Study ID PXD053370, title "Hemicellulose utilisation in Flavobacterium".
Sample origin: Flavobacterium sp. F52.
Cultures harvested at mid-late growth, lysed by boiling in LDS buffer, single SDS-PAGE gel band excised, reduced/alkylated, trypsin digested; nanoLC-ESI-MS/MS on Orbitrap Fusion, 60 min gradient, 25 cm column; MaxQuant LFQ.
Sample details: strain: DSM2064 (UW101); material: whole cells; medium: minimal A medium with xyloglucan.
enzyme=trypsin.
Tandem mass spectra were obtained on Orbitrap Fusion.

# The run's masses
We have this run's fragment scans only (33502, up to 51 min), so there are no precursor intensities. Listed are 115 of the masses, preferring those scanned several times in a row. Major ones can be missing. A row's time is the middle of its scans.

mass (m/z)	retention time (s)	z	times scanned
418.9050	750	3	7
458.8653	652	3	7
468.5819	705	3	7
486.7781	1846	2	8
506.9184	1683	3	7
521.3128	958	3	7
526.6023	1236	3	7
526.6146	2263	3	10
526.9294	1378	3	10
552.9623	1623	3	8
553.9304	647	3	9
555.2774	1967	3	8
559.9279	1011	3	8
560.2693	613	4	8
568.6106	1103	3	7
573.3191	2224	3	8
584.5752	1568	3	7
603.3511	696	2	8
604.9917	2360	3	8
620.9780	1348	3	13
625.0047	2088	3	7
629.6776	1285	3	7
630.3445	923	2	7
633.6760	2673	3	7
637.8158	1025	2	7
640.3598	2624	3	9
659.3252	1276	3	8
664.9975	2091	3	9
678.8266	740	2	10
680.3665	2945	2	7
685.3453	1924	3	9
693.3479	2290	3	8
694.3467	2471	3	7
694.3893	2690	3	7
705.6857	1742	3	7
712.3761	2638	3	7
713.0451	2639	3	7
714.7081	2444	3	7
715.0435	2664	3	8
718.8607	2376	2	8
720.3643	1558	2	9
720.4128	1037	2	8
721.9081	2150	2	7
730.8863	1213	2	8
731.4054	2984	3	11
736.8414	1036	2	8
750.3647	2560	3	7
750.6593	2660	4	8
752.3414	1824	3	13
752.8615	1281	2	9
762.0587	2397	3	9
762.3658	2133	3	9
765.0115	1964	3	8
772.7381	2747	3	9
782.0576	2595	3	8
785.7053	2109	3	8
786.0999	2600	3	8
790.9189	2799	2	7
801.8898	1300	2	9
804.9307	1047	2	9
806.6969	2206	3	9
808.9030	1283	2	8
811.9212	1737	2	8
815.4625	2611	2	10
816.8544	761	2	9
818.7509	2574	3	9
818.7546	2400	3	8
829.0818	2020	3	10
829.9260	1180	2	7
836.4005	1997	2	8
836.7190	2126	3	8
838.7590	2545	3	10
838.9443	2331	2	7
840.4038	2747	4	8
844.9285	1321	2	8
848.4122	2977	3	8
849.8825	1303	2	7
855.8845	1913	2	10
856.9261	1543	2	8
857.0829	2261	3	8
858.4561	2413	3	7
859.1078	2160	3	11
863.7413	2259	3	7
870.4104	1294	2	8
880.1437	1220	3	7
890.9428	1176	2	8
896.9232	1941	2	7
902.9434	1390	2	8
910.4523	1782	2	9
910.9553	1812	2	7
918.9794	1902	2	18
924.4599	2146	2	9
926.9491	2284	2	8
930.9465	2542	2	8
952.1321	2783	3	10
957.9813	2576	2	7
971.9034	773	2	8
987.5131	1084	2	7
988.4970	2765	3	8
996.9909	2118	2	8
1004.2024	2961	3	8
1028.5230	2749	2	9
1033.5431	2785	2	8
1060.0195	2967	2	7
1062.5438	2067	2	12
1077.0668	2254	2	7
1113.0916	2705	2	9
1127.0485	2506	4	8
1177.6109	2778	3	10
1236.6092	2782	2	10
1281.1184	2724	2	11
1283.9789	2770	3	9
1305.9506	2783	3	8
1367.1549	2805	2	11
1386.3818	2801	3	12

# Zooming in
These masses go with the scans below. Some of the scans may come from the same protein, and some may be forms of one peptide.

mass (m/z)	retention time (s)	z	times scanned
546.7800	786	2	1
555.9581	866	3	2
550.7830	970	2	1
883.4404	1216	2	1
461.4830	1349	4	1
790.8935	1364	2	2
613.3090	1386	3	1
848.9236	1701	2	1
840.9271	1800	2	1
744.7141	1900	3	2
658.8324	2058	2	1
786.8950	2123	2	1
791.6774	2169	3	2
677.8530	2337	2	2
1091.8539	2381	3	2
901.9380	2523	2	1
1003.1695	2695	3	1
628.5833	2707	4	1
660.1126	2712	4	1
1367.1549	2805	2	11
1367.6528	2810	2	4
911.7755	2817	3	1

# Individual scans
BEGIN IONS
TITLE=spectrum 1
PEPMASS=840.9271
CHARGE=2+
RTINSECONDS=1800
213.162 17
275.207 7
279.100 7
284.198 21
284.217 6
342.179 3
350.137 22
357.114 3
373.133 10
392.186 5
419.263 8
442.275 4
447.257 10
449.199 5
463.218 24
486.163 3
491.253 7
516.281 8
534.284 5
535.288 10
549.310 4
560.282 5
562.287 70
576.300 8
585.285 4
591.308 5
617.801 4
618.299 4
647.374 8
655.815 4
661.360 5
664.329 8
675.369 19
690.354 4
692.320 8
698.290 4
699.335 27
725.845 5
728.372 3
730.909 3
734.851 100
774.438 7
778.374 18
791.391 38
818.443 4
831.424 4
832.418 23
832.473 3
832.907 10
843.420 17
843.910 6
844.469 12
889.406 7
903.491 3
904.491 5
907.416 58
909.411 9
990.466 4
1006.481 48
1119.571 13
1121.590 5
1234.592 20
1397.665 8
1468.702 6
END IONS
Interpreted peaks: 275.21 = y2 +KK | 535.29 = y4 +EM | 664.33 = y5 +E | 778.37 = y6 +N | 907.42 = y7 +E | 1006.48 = y8 +V | 1119.57 = y9 +I | 560.28 = y9++ | 1234.59 = y10 +D | 617.80 = y10++ | 1397.67 = y11 +Y | 699.34 = y11++ | 1468.70 = y12 +A | 734.85 = y12++ | 791.39 = y13++ +L | 213.16 = b2 +VL | 284.20 = b3 +A | 447.26 = b4 +Y | 562.29 = b5 +D | 675.37 = b6 +I | 774.44 = b7 +V | 903.49 = b8 +E | 889.41 = y7-H2O | 725.85 = y12-H2O++ | 419.26 = a4 | 647.37 = a6 | 832.42 = parent-NH3++ | 373.13 = int(ENE) | 463.22 = int(LAYD) | 618.30 = y10++ M+1
Possible identities:
1. VLAYDIVENEEMKK (0.99)

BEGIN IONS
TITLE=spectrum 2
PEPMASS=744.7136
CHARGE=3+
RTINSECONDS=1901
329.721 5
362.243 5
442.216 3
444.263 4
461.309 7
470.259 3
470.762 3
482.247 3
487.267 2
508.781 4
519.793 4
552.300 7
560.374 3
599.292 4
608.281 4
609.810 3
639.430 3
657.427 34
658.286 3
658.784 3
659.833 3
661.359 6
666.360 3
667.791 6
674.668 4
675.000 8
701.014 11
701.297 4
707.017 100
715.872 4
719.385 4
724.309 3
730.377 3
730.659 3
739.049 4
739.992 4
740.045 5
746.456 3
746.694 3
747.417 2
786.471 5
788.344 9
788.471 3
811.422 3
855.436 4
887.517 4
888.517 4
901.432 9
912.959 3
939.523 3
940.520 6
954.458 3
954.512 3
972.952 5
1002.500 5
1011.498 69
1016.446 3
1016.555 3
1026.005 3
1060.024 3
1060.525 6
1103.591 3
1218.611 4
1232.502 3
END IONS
Interpreted peaks: 362.24 = y3 +SKK | 461.31 = y4 +V | 560.37 = y5 +V | 657.43 = y6 +P | 786.47 = y7 +E | 887.52 = y8 +T | 444.26 = y8++ | 1016.56 = y9 +E | 508.78 = y9++ | 1103.59 = y10 +S | 552.30 = y10++ | 1218.61 = y11 +D | 609.81 = y11++ | 666.36 = y12++ +I | 1011.50 = y18++ | 674.67 = y18+++ | 1060.02 = y19++ +P | 707.02 = y19+++ | 901.43 = b8 | 639.43 = y6-H2O | 954.46 = y17-NH3++ | 1002.50 = y18-H2O++ | 739.05 = parent-NH3+++ | 675.00 = y18+++ M+1 | 888.52 = y8 M+1 | 1060.53 = y19++ M+1
Possible identities:
1. IPPTDFTEIDSETEPVVSKK (0.99)

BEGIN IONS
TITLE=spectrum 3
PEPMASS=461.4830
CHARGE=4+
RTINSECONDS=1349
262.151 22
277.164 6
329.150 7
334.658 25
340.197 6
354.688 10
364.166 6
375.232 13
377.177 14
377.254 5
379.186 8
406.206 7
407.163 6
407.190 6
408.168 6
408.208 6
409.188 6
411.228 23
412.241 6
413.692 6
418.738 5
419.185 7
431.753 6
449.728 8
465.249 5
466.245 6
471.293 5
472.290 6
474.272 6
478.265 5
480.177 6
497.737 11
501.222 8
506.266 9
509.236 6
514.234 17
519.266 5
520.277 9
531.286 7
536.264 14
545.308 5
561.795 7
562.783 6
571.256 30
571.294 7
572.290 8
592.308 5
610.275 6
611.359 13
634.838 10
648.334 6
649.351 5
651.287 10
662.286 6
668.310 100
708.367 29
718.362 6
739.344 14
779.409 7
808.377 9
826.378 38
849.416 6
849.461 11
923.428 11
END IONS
Interpreted peaks: no assignments
Possible identities: unidentified

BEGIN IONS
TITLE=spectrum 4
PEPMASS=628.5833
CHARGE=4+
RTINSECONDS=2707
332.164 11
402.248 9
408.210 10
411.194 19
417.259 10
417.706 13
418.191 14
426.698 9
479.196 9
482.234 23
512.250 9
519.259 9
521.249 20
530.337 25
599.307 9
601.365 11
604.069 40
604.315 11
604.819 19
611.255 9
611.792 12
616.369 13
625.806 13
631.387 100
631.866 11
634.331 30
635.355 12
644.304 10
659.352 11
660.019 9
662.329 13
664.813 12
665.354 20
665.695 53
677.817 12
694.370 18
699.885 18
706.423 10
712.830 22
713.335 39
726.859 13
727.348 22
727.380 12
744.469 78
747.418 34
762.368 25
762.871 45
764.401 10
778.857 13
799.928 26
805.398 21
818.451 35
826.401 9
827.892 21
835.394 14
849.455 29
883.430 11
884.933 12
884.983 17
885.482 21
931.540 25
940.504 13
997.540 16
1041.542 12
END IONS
Interpreted peaks: 417.26 = y3 +NRK | 530.34 = y4 +L | 631.39 = y5 +T | 744.47 = y6 +L | 699.89 = y12++ | 764.40 = y13++ +E | 799.93 = y14++ +A | 849.46 = y15++ +V | 884.98 = y16++ +A | 997.54 = y18++ +PQ | 665.35 = y18+++ | 694.37 = y19+++ +S | 625.81 = b12++ | 726.86 = b14++ +AM | 762.37 = b15++ +A | 827.89 = b16++ +M | 940.50 = y17-NH3++ | 644.30 = int(PAYSPQ) | 762.87 = b15++ M+1 | 885.48 = y16++ M+1
Possible identities:
1. VPAYSPQAVAEHAMAMILTLNRK (0.99)

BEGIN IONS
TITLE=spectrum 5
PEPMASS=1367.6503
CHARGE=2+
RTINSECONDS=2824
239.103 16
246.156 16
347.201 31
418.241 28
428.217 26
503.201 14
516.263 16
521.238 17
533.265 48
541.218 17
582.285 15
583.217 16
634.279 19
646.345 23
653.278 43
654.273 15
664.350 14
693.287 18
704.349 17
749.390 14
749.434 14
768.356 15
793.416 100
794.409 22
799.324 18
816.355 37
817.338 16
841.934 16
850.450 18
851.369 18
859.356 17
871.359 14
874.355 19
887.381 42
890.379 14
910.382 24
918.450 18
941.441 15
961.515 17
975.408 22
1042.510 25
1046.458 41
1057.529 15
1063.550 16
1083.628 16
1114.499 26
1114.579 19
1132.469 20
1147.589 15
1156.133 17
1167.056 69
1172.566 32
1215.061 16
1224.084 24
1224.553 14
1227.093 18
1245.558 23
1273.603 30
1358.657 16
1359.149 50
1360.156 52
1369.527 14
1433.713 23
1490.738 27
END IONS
Interpreted peaks: 246.16 = y2 +AR | 347.20 = y3 +T | 418.24 = y4 +A | 533.27 = y5 +D | 646.35 = y6 +I | 793.42 = y7 +F | 1057.53 = y9 +TY | 1172.57 = y10 +D | 1224.08 = y22++ | 1273.60 = y23++ +V | 653.28 = b6 | 816.36 = b7 +Y | 887.38 = b8 +A | 1132.47 = b11 +SAS | 1245.56 = b12 +L | 1215.06 = y22-H2O++ | 799.32 = b7-NH3 | 1358.66 = parent-H2O++ | 1359.15 = parent-NH3++
Possible identities:
1. TSVN[Deamidated]SYYASASLGFLDTYFIDATAR (0.80)
2. TSVNSYYASASLGFLDTYFIDATAR via the M+1 peak (0.05)

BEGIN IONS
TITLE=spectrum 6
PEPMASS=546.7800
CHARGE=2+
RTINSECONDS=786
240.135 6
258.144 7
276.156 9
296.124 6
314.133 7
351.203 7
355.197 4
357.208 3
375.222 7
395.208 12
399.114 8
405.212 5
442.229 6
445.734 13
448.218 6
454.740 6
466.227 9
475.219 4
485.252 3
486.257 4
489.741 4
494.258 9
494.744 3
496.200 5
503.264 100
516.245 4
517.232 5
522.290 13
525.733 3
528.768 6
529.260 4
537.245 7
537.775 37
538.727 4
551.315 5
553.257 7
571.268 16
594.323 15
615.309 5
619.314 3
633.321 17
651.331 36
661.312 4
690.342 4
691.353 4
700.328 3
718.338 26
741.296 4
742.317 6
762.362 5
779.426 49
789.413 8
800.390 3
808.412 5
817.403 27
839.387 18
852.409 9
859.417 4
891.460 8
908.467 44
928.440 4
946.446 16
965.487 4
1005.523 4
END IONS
Interpreted peaks: 276.16 = y2 +EK | 375.22 = y3 +V | 522.29 = y4 +F | 651.33 = y5 +E | 779.43 = y6 +K | 908.47 = y7 +E | 454.74 = y7++ | 1005.52 = y8 +P | 503.26 = y8++ | 314.13 = b3 +SPE | 442.23 = b4 +K | 571.27 = b5 +E | 718.34 = b6 +F | 817.40 = b7 +V | 946.45 = b8 +E | 258.14 = y2-H2O | 357.21 = y3-H2O | 633.32 = y5-H2O | 445.73 = y7-H2O++ | 494.26 = y8-H2O++ | 296.12 = b3-H2O | 553.26 = b5-H2O | 700.33 = b6-H2O | 928.44 = b8-H2O | 789.41 = a7 | 537.78 = parent-H2O++ | 355.20 = int(PEK) | 405.21 = int(KEF)
Possible identities:
1. SPEKEFVEK (0.99)
Probable co-eluting peptide: KLADDFKEK/2 at m/z 547.30, with 551.32 = y4 | 690.34 = b6 | 852.41 = y7 | 965.49 = y8

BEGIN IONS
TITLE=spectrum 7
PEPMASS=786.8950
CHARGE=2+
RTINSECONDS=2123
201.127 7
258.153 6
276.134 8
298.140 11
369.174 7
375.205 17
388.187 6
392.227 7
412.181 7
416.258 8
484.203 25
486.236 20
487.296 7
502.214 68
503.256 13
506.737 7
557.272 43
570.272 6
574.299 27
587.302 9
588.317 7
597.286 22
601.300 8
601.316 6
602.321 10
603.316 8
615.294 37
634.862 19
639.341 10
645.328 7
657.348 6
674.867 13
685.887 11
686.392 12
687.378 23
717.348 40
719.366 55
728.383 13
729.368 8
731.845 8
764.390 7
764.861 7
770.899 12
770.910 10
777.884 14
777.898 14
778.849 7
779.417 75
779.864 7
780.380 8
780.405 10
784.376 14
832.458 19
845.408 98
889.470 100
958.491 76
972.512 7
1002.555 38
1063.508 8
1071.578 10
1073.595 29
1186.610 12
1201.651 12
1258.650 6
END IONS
Interpreted peaks: 416.26 = y3 +IQR | 487.30 = y4 +A | 602.32 = y5 +D | 717.35 = y6 +D | 845.41 = y7 +Q | 958.49 = y8 +I | 1071.58 = y9 +I | 1186.61 = y10 +D | 502.21 = b5 | 615.29 = b6 +I | 728.38 = b7 +I | 298.14 = b3-H2O | 369.17 = b4-H2O | 484.20 = b5-H2O | 597.29 = b6-H2O | 201.13 = a2 | 587.30 = a6 | 777.90 = parent-H2O++
Possible identities:
1. DLSADIIQDDAIQR (0.99)

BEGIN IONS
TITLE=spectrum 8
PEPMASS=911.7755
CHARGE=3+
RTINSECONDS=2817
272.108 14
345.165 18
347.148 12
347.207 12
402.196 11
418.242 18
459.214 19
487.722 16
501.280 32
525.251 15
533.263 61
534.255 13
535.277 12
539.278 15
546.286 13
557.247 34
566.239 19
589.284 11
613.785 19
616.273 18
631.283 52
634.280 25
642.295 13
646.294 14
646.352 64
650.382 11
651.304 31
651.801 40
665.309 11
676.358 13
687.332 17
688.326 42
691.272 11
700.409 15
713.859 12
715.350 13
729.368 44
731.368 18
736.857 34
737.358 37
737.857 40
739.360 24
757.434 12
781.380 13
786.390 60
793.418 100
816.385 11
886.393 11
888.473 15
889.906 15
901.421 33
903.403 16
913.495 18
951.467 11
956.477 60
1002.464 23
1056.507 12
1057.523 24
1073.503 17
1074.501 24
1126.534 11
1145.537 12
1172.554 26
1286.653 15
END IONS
Interpreted peaks: 347.21 = y3 +TAR | 418.24 = y4 +A | 533.26 = y5 +D | 646.35 = y6 +I | 793.42 = y7 +F | 956.48 = y8 +Y | 1057.52 = y9 +T | 1172.55 = y10 +D | 402.20 = b4 | 886.39 = b8 | 736.86 = y13-NH3++ | 951.47 = y18-NH3++ | 634.28 = b6-H2O | 737.36 = y13-NH3++ M+1 | 737.86 = y13-NH3++ M+2
Possible identities:
1. TSVNSYYASASLGFLDTYFIDATAR (0.90)

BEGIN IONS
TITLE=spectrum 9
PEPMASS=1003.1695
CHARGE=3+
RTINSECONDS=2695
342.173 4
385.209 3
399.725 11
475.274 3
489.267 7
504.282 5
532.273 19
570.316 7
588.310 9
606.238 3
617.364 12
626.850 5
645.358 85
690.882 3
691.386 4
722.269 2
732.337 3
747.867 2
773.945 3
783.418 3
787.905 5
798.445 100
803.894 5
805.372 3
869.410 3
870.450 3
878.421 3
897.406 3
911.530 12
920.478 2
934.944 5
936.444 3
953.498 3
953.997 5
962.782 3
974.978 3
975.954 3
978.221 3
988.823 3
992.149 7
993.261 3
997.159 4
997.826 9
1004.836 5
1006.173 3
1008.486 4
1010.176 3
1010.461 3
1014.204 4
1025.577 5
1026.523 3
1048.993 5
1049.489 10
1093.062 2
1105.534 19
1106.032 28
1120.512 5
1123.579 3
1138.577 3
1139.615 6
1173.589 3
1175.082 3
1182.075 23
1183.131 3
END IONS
Interpreted peaks: 588.31 = y5 | 798.45 = y7 +PI | 399.73 = y7++ | 911.53 = y8 +I | 1025.58 = y9 +N | 1139.62 = y10 +N | 570.32 = y10++ | 626.85 = y11++ +I | 690.88 = y12++ +Q | 953.50 = y17++ | 1182.08 = y21++ | 489.27 = b4 | 645.36 = b6 +GV | 504.28 = y9-H2O++ | 617.36 = a6 | 997.16 = parent-H2O+++ | 385.21 = int(IDGV) | 691.39 = y12++ M+1 | 954.00 = y17++ M+1
Possible identities:
1. IFIDGVPMDNFGSSFQINNIPINLADR (0.90)

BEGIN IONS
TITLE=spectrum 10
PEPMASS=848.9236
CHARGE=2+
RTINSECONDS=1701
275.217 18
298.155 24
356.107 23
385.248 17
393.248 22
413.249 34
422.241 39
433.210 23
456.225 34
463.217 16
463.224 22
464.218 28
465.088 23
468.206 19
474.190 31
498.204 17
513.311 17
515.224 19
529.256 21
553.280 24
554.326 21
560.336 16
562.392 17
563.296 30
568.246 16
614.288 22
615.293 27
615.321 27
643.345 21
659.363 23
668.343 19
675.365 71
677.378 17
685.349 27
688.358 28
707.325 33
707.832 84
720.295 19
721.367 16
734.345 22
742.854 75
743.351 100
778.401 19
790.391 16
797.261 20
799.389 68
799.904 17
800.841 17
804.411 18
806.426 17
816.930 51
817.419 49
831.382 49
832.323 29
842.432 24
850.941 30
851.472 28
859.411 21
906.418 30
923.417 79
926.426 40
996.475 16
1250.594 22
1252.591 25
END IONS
Relative to scan 1, this peptide measures about 15.99 Da heavier. Shared peaks include that scan's b6. Shifted by that mass, divided by the ion's charge: scan 1's y7 to 923.42, y10 to 1250.59, y11++ to 707.33, y12++ to 742.85, y13++ to 799.39.
Interpreted peaks: 422.24 = y3 +M[Oxidation]KK | 923.42 = y7 | 1250.59 = y10 +DIV | 707.33 = y11++ +Y | 742.85 = y12++ +A | 799.39 = y13++ +L | 675.37 = b6 | 859.41 = y7-CH4SO | 734.35 = y12-NH3++ | 790.39 = y13-H2O++ | 816.93 = parent-CH4SO++ | 463.22 = int(LAYD) | 743.35 = y12++ M+1
Possible identities:
1. VLAYDIVENEEM[Oxidation]KK (0.99)

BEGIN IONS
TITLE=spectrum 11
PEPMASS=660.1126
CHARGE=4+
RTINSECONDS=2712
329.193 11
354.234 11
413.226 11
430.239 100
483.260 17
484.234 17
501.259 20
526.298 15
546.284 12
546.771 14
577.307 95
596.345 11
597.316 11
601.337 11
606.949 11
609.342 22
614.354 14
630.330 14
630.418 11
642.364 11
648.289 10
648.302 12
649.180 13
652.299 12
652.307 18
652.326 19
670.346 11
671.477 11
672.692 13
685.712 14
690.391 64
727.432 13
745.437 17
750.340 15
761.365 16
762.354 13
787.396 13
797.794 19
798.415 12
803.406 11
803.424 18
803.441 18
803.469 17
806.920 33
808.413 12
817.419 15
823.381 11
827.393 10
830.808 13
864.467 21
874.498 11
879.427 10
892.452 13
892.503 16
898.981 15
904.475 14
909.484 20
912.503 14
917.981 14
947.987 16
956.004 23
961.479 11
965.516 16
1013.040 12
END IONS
Interpreted peaks: 329.19 = y3 +GPR | 430.24 = y4 +T | 577.31 = y5 +F | 690.39 = y6 +L | 803.47 = y7 +L | 874.50 = y8 +A | 806.92 = y15++ | 898.98 = y17++ +AI | 956.00 = y18++ +N | 501.26 = b5 | 614.35 = b6 +L | 727.43 = b7 +L | 912.50 = b9 +NA | 803.44 = b15++ | 917.98 = b18++ +ASA | 798.42 = y15-NH3++ | 483.26 = b5-H2O | 484.23 = b5-NH3 | 596.35 = b6-H2O | 597.32 = b6-NH3 | 909.48 = b18-NH3++ | 965.52 = b19-H2O++
Possible identities:
1. AITNTLLNAIESNHLASALLFTGPR (0.99)

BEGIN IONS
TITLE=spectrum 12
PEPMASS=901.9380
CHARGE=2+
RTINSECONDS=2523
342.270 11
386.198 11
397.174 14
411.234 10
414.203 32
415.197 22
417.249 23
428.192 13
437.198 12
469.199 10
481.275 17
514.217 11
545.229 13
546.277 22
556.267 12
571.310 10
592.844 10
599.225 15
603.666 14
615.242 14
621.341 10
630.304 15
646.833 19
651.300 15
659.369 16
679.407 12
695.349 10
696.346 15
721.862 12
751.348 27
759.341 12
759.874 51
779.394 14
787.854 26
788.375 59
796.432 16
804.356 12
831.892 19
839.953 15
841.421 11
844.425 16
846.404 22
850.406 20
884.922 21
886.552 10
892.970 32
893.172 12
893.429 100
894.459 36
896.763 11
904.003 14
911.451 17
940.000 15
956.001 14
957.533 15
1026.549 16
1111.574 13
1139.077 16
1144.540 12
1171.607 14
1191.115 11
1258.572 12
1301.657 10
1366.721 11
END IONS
Interpreted peaks: 417.25 = y3 +ELR | 659.37 = y5 +LE | 796.43 = y6 +H | 911.45 = y7 +D | 1171.61 = y9 +FL | 695.35 = y11++ +MS | 759.87 = y12++ +E | 788.38 = y13++ +G | 414.20 = b4 | 545.23 = b5 +M | 779.39 = y6-NH3 | 751.35 = y12-NH3++ | 397.17 = b4-NH3 | 615.24 = b6-NH3 | 893.43 = parent-NH3++
Possible identities:
1. NLGEMSFLDHLEELR (0.99)

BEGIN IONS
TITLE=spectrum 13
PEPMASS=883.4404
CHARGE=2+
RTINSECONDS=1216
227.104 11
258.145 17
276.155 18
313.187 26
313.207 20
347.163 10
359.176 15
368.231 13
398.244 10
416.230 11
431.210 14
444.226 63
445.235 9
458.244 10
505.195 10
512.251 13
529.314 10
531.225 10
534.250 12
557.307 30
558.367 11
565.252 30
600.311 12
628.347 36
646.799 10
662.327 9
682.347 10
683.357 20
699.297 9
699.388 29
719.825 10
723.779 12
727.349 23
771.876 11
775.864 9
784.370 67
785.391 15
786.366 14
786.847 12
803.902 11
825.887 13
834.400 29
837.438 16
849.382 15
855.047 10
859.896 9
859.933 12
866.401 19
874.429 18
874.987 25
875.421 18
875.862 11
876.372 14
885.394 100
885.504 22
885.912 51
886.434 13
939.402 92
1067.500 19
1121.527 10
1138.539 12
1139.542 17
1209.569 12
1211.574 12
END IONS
Interpreted peaks: 276.16 = y2 +EK | 565.25 = y5 +SSD | 939.40 = y8 +PNY | 1067.50 = y9 +K | 534.25 = y9++ | 1138.54 = y10 +A | 1209.57 = y11 +A | 727.35 = y13++ +MI | 784.37 = y14++ +N | 313.19 = b3 +VVN | 444.23 = b4 +M | 557.31 = b5 +I | 628.35 = b6 +A | 699.39 = b7 +A | 258.15 = y2-H2O | 775.86 = y14-NH3++ | 682.35 = b7-NH3 | 416.23 = a4 | 529.31 = a5 | 874.43 = parent-H2O++ | 359.18 = int(NMI) | 368.23 = int(AAKP) | 458.24 = int(VNMI) | 1139.54 = y10 M+1
Possible identities:
1. VVNMIAAKPNYSSDEK (0.99)

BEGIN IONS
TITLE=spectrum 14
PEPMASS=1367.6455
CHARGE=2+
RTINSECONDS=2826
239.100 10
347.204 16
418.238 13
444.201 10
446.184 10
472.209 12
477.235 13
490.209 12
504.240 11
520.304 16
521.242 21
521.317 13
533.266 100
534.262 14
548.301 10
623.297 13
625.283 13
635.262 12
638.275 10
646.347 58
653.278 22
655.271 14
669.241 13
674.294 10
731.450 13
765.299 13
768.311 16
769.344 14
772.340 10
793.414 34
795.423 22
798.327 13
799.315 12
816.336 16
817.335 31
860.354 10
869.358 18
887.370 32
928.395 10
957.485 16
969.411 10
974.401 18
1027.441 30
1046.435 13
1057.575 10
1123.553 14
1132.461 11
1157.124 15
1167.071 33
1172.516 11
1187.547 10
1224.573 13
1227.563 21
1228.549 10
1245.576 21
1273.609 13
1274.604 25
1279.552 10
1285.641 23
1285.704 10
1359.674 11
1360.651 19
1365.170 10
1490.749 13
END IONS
Against scan 8, the neutral mass is about 0.97 Da heavier. Shared peaks include that scan's y3, y4, y5, y6 and y7. Moved by the same mass: scan 8's b8 to 887.37.
Interpreted peaks: 347.20 = y3 +TAR | 418.24 = y4 +A | 533.27 = y5 +D | 646.35 = y6 +I | 793.41 = y7 +F | 1285.64 = y11 | 1273.61 = y23++ | 490.21 = b5 | 653.28 = b6 +Y | 816.34 = b7 +Y | 887.37 = b8 +A | 974.40 = b9 +S | 1132.46 = b11 +AS | 1245.58 = b12 +L | 472.21 = b5-H2O | 635.26 = b6-H2O | 798.33 = b7-H2O | 799.32 = b7-NH3 | 869.36 = b8-H2O | 1027.44 = b10-H2O | 1227.56 = b12-H2O | 1228.55 = b12-NH3 | 625.28 = a6
Possible identities:
1. TSVN[Deamidated]SYYASASLGFLDTYFIDATAR (0.90)

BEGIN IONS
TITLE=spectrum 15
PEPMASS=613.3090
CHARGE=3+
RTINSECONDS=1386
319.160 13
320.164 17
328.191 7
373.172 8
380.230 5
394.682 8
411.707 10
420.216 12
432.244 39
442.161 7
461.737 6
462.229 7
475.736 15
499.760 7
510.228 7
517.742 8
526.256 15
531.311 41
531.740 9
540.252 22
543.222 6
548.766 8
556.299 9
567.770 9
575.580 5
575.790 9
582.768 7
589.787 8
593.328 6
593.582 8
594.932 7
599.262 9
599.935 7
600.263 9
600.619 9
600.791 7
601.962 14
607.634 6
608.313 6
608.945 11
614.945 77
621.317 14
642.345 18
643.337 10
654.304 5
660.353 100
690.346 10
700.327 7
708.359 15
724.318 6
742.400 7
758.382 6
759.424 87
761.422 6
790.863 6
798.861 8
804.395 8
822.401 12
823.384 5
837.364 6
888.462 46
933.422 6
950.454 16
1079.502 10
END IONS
Interpreted peaks: 319.16 = y3 +DGK | 432.24 = y4 +I | 531.31 = y5 +V | 660.35 = y6 +E | 759.42 = y7 +V | 888.46 = y8 +E | 798.86 = y14++ | 621.32 = b5 | 708.36 = b6 +S | 822.40 = b7 +N | 411.71 = b7++ | 950.45 = b8 +Q | 475.74 = b8++ | 1079.50 = b9 +E | 540.25 = b9++ | 589.79 = b10++ +V | 654.30 = b11++ +E | 642.35 = y6-H2O | 643.34 = y6-NH3 | 742.40 = y7-NH3 | 499.76 = y9-H2O++ | 600.79 = y11-NH3++ | 690.35 = b6-H2O | 804.40 = b7-H2O | 933.42 = b8-NH3 | 531.74 = b9-NH3++ | 593.33 = a5 | 607.63 = parent-NH3+++
Possible identities:
1. LKDTYSNQEVEVIDGK (0.99)

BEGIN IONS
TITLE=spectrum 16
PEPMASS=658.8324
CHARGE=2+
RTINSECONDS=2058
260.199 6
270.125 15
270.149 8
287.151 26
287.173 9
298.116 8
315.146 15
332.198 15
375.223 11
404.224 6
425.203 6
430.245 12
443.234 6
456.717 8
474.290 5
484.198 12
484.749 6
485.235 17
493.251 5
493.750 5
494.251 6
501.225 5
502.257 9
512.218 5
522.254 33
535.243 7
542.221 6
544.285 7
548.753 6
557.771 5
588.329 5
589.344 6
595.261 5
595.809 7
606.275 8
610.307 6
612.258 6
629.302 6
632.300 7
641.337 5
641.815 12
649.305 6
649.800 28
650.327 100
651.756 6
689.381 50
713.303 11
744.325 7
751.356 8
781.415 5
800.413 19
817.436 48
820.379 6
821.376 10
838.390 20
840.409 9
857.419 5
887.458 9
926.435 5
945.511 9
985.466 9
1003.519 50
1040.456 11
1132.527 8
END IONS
Interpreted peaks: 425.20 = y3 +YDK | 522.25 = y4 +P | 650.33 = y5 +Q | 751.36 = y6 +T | 838.39 = y7 +S | 985.47 = y8 +F | 1132.53 = y9 +F | 332.20 = b3 +IAF | 632.30 = y5-H2O | 820.38 = y7-H2O | 821.38 = y7-NH3 | 557.77 = y9-H2O++
Possible identities:
1. IAFFSTQPYDK (0.90)
Probable co-eluting peptide: QWWQTNVDIK/2 at m/z 659.33, with 260.20 = y2 | 315.15 = b2 | 375.22 = y3 | 474.29 = y4 | 501.23 = b3 | 689.38 = y6 | 817.44 = y7 | 1003.52 = y8

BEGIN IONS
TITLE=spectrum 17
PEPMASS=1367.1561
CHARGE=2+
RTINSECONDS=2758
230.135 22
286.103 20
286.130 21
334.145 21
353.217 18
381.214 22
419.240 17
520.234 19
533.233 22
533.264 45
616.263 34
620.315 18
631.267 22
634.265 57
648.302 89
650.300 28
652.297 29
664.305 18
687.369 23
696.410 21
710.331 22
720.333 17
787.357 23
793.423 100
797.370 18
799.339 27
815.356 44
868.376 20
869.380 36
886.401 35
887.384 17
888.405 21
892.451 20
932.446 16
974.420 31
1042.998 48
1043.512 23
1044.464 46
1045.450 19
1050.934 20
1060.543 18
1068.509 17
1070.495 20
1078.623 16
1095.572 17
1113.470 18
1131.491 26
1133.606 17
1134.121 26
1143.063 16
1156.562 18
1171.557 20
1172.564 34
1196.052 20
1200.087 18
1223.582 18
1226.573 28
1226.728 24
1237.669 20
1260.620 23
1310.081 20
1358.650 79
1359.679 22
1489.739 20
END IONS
Same neutral mass as scan 8, in a different charge state. The peaks in common include that scan's b8, y5, y7 and y10.
Interpreted peaks: 533.26 = y5 | 793.42 = y7 +FI | 1172.56 = y10 +DTY | 1489.74 = y13 +GFL | 1223.58 = y22++ | 652.30 = b6 | 815.36 = b7 +Y | 886.40 = b8 +A | 1044.46 = b10 +SA | 1131.49 = b11 +S | 868.38 = b8-H2O | 869.38 = b8-NH3 | 1113.47 = b11-H2O | 1226.57 = b12-H2O | 1358.65 = parent-NH3++
Possible identities:
1. TSVNSYYASASLGFLDTYFIDATAR (0.90)

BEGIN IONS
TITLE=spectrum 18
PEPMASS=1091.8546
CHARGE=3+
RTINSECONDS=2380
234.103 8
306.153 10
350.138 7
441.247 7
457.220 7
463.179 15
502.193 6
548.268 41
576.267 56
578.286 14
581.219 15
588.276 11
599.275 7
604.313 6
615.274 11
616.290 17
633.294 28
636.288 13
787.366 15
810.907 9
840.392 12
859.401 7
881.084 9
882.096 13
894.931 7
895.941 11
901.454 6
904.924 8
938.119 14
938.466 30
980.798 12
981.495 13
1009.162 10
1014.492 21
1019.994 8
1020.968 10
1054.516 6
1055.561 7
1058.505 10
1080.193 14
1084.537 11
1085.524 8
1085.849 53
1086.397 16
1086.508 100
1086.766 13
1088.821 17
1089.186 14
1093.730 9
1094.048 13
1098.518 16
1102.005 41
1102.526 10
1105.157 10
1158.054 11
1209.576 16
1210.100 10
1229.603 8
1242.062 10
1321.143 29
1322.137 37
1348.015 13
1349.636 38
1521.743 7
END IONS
Interpreted peaks: 894.93 = y16++ | 1019.99 = y18++ +SY | 1158.05 = y20++ +IY | 1321.14 = y24++ | 1349.64 = y25++ +G | 1014.49 = y28+++ +TEI | 463.18 = b4 | 576.27 = b5 +I | 633.29 = b6 +G | 787.37 = b8 +PG | 904.92 = b17++ | 615.27 = b6-H2O | 840.39 = b9-H2O | 1054.52 = b11-H2O | 306.15 = a3 | 1085.85 = parent-H2O+++ | 457.22 = int(VWNG)
Possible identities:
1. TMTEIGPGATIYSYGEHPYVWNGTASTLTR (0.90)

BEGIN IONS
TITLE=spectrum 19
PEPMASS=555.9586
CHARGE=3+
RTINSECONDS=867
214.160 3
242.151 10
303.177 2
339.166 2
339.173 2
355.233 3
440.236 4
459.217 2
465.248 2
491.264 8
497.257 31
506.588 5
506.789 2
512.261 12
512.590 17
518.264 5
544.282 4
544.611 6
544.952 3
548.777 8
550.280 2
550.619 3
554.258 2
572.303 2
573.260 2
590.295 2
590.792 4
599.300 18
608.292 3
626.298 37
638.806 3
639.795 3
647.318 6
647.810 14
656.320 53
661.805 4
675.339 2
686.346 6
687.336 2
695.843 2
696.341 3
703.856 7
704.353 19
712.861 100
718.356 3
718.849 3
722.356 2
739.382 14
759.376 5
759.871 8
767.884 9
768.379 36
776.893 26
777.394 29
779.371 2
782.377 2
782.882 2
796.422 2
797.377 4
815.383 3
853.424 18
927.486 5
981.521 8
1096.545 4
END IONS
Interpreted peaks: 303.18 = y2 +QR | 440.24 = y3 +H | 497.26 = y4 +G | 626.30 = y5 +E | 739.38 = y6 +I | 853.42 = y7 +N | 981.52 = y8 +K | 491.26 = y8++ | 1096.55 = y9 +D | 548.78 = y9++ | 599.30 = y10++ +T | 656.32 = y11++ +N | 712.86 = y12++ +I | 776.89 = y13++ +Q | 518.26 = y13+++ | 242.15 = b2 +IQ | 355.23 = b3 +I | 927.49 = b8 | 608.29 = y5-H2O | 722.36 = y6-NH3 | 590.30 = y10-H2O++ | 590.79 = y10-NH3++ | 647.32 = y11-H2O++ | 647.81 = y11-NH3++ | 703.86 = y12-H2O++ | 704.35 = y12-NH3++ | 767.88 = y13-H2O++ | 768.38 = y13-NH3++ | 796.42 = b7-NH3 | 550.28 = parent-NH3+++ | 459.22 = int(NTDK) | 550.62 = parent-NH3+++ M+1 | 777.39 = y13++ M+1
Possible identities:
1. IQINTDKNIEGHQR (0.99)

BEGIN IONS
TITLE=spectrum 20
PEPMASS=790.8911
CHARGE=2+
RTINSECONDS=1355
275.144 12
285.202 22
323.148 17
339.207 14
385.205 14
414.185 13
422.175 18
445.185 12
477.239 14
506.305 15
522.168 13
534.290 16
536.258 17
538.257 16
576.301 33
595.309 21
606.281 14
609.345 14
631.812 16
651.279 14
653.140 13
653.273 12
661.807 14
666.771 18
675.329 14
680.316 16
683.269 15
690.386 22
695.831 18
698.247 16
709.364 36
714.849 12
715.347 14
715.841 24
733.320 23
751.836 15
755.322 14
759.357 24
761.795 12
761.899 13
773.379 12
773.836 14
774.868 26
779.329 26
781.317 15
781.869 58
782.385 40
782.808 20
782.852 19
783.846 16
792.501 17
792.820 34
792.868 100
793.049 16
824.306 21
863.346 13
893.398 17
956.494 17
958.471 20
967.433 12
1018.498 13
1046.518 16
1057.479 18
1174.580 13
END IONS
Interpreted peaks: 576.30 = y5 | 1046.52 = y9 | 709.36 = y12++ +KNE | 779.33 = b6 | 275.14 = b2-NH3 | 538.26 = b9-NH3++ | 782.39 = parent-NH3++
Possible identities:
1. YKNEDEIISQVDK (0.90)

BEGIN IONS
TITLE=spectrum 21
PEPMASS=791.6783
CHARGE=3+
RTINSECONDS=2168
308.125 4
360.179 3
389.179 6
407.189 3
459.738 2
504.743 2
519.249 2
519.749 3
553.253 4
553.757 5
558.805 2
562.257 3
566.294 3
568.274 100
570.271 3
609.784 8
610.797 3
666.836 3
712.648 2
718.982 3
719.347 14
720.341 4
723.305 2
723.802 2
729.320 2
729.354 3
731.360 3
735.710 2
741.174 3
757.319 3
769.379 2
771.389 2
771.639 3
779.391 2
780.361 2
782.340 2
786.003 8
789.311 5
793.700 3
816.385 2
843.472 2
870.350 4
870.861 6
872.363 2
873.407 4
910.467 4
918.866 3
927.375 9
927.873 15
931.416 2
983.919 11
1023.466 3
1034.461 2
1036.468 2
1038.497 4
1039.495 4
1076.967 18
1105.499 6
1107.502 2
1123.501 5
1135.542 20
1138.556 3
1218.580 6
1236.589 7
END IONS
Interpreted peaks: 719.35 = y6 | 360.18 = y6++ | 723.31 = y13++ | 870.35 = y15++ +YM | 927.38 = y16++ +N | 983.92 = y17++ +L | 1076.97 = y19++ +SV | 308.13 = b3 +GYS | 407.19 = b4 +V | 918.87 = y16-NH3++ | 389.18 = b4-H2O | 780.36 = b7-NH3 | 786.00 = parent-NH3+++ | 723.80 = y13++ M+1 | 927.87 = y16++ M+1
Possible identities:
1. GYSVLNYMSSHDDGQPFDANR (0.90)
Probable co-eluting peptide: LDTHVYSGYSIPPNYDSMIAK/3 at m/z 791.05, with 566.29 = b5 | 729.35 = b6 | 816.39 = b7 | 873.41 = b8 | 1036.47 = b9 | 1038.50 = y9 | 1123.50 = b10 | 1135.54 = y10 | 1236.59 = b11

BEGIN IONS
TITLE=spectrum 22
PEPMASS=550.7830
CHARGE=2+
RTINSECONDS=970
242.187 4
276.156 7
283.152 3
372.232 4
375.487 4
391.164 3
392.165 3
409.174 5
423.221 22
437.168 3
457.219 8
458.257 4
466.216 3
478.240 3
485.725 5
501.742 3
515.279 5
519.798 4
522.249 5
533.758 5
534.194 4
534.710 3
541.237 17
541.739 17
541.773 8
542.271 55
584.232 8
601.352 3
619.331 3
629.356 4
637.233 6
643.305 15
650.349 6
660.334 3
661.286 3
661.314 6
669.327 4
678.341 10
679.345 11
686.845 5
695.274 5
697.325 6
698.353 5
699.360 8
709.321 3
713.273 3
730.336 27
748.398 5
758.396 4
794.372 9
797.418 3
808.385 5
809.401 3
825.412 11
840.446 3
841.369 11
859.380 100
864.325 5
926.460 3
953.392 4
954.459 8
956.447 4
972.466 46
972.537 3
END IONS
Interpreted peaks: 276.16 = y2 +EK | 423.22 = y3 +F | 643.31 = y5 +GY | 730.34 = y6 +S | 859.38 = y7 +E | 972.47 = y8 +I | 242.19 = b2 +KI | 458.26 = b4 +ES | 515.28 = b5 +G | 678.34 = b6 +Y | 825.41 = b7 +F | 954.46 = b8 +E | 841.37 = y7-H2O | 660.33 = b6-H2O | 661.31 = b6-NH3 | 808.39 = b7-NH3 | 650.35 = a6 | 797.42 = a7 | 926.46 = a8 | 541.77 = parent-H2O++ | 542.27 = parent-NH3++ | 437.17 = int(ESGY)
Possible identities:
1. KIESGYFEK (0.99)

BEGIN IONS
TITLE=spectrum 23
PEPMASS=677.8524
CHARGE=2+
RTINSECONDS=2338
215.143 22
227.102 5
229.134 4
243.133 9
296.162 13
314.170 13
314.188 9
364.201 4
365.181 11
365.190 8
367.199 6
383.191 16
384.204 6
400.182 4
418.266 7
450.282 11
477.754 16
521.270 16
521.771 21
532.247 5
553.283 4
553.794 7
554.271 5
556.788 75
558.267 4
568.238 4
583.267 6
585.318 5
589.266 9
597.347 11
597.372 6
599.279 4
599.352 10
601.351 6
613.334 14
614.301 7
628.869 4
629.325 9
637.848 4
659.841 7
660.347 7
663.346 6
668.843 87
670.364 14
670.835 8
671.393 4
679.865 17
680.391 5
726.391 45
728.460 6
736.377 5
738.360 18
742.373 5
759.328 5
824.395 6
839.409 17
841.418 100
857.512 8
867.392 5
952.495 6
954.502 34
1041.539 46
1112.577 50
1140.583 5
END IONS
Interpreted peaks: 450.28 = y3 +FKR | 597.35 = y4 +F | 726.39 = y5 +E | 841.42 = y6 +D | 954.50 = y7 +L | 477.75 = y7++ | 1041.54 = y8 +S | 521.27 = y8++ | 1112.58 = y9 +A | 556.79 = y9++ | 613.33 = y10++ +I | 243.13 = b2 +EI | 314.17 = b3 +A | 824.40 = y6-NH3 | 296.16 = b3-H2O | 383.19 = b4-H2O | 668.84 = parent-H2O++
Possible identities:
1. EIASLDEFFKR (0.99)

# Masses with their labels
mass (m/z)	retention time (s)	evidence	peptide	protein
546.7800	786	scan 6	SPEKEFVEK	-
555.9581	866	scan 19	IQINTDKNIEGHQR	-
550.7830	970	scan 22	KIESGYFEK	Putative alpha glycosidase (A0A444W384)
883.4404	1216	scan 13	VVNMIAAKPNYSSDEK	-
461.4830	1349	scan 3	not assigned	-
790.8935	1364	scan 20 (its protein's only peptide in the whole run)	YKNEDEIISQVDK	a variant or close relative of Dihydropteroate synthase (A0ABY0LJ40) (rests on one peptide)
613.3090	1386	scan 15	LKDTYSNQEVEVIDGK	Putative alpha glycosidase (A0A444W384)
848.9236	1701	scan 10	VLAYDIVENEEM[Oxidation]KK	D-isomer specific 2-hydroxyacid dehydrogenase (A0A444W0Z3)
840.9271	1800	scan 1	VLAYDIVENEEMKK	D-isomer specific 2-hydroxyacid dehydrogenase (A0A444W0Z3)
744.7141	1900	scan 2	IPPTDFTEIDSETEPVVSKK	-
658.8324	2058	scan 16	IAFFSTQPYDK	D-isomer specific 2-hydroxyacid dehydrogenase (A0A444W0Z3)
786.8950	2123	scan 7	DLSADIIQDDAIQR	D-isomer specific 2-hydroxyacid dehydrogenase (A0A444W0Z3)
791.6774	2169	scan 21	GYSVLNYMSSHDDGQPFDANR	Putative alpha glycosidase (A0A444W384)
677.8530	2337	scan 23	EIASLDEFFKR	Putative alpha glycosidase (A0A444W384)
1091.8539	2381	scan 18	TMTEIGPGATIYSYGEHPYVWNGTASTLTR	-
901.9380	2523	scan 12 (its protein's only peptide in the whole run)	NLGEMSFLDHLEELR	tatC (rests on one peptide)
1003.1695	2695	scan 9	IFIDGVPMDNFGSSFQINNIPINLADR	-
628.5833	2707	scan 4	VPAYSPQAVAEHAMAMILTLNRK	D-isomer specific 2-hydroxyacid dehydrogenase (A0A444W0Z3)
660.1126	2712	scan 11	AITNTLLNAIESNHLASALLFTGPR	-
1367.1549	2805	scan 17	TSVNSYYASASLGFLDTYFIDATAR	-
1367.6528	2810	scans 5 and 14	TSVN[Deamidated]SYYASASLGFLDTYFIDATAR	-
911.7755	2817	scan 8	TSVNSYYASASLGFLDTYFIDATAR	-

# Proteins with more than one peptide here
- Scans 1, 4, 7, 10 and 16: 4 peptides of D-isomer specific 2-hydroxyacid dehydrogenase (NU08_1224, A0A444W0Z3, Flavobacterium anhuiense). These scans cover residues 4-14, 98-120, 171-184 and 271-284 of its 333 residues.
- Scans 15, 21, 22 and 23: 4 peptides of Putative alpha glycosidase (NU08_1000, A0A444W384, Flavobacterium anhuiense). These scans cover residues 58-66, 207-217, 350-370 and 498-513 of its 528 residues.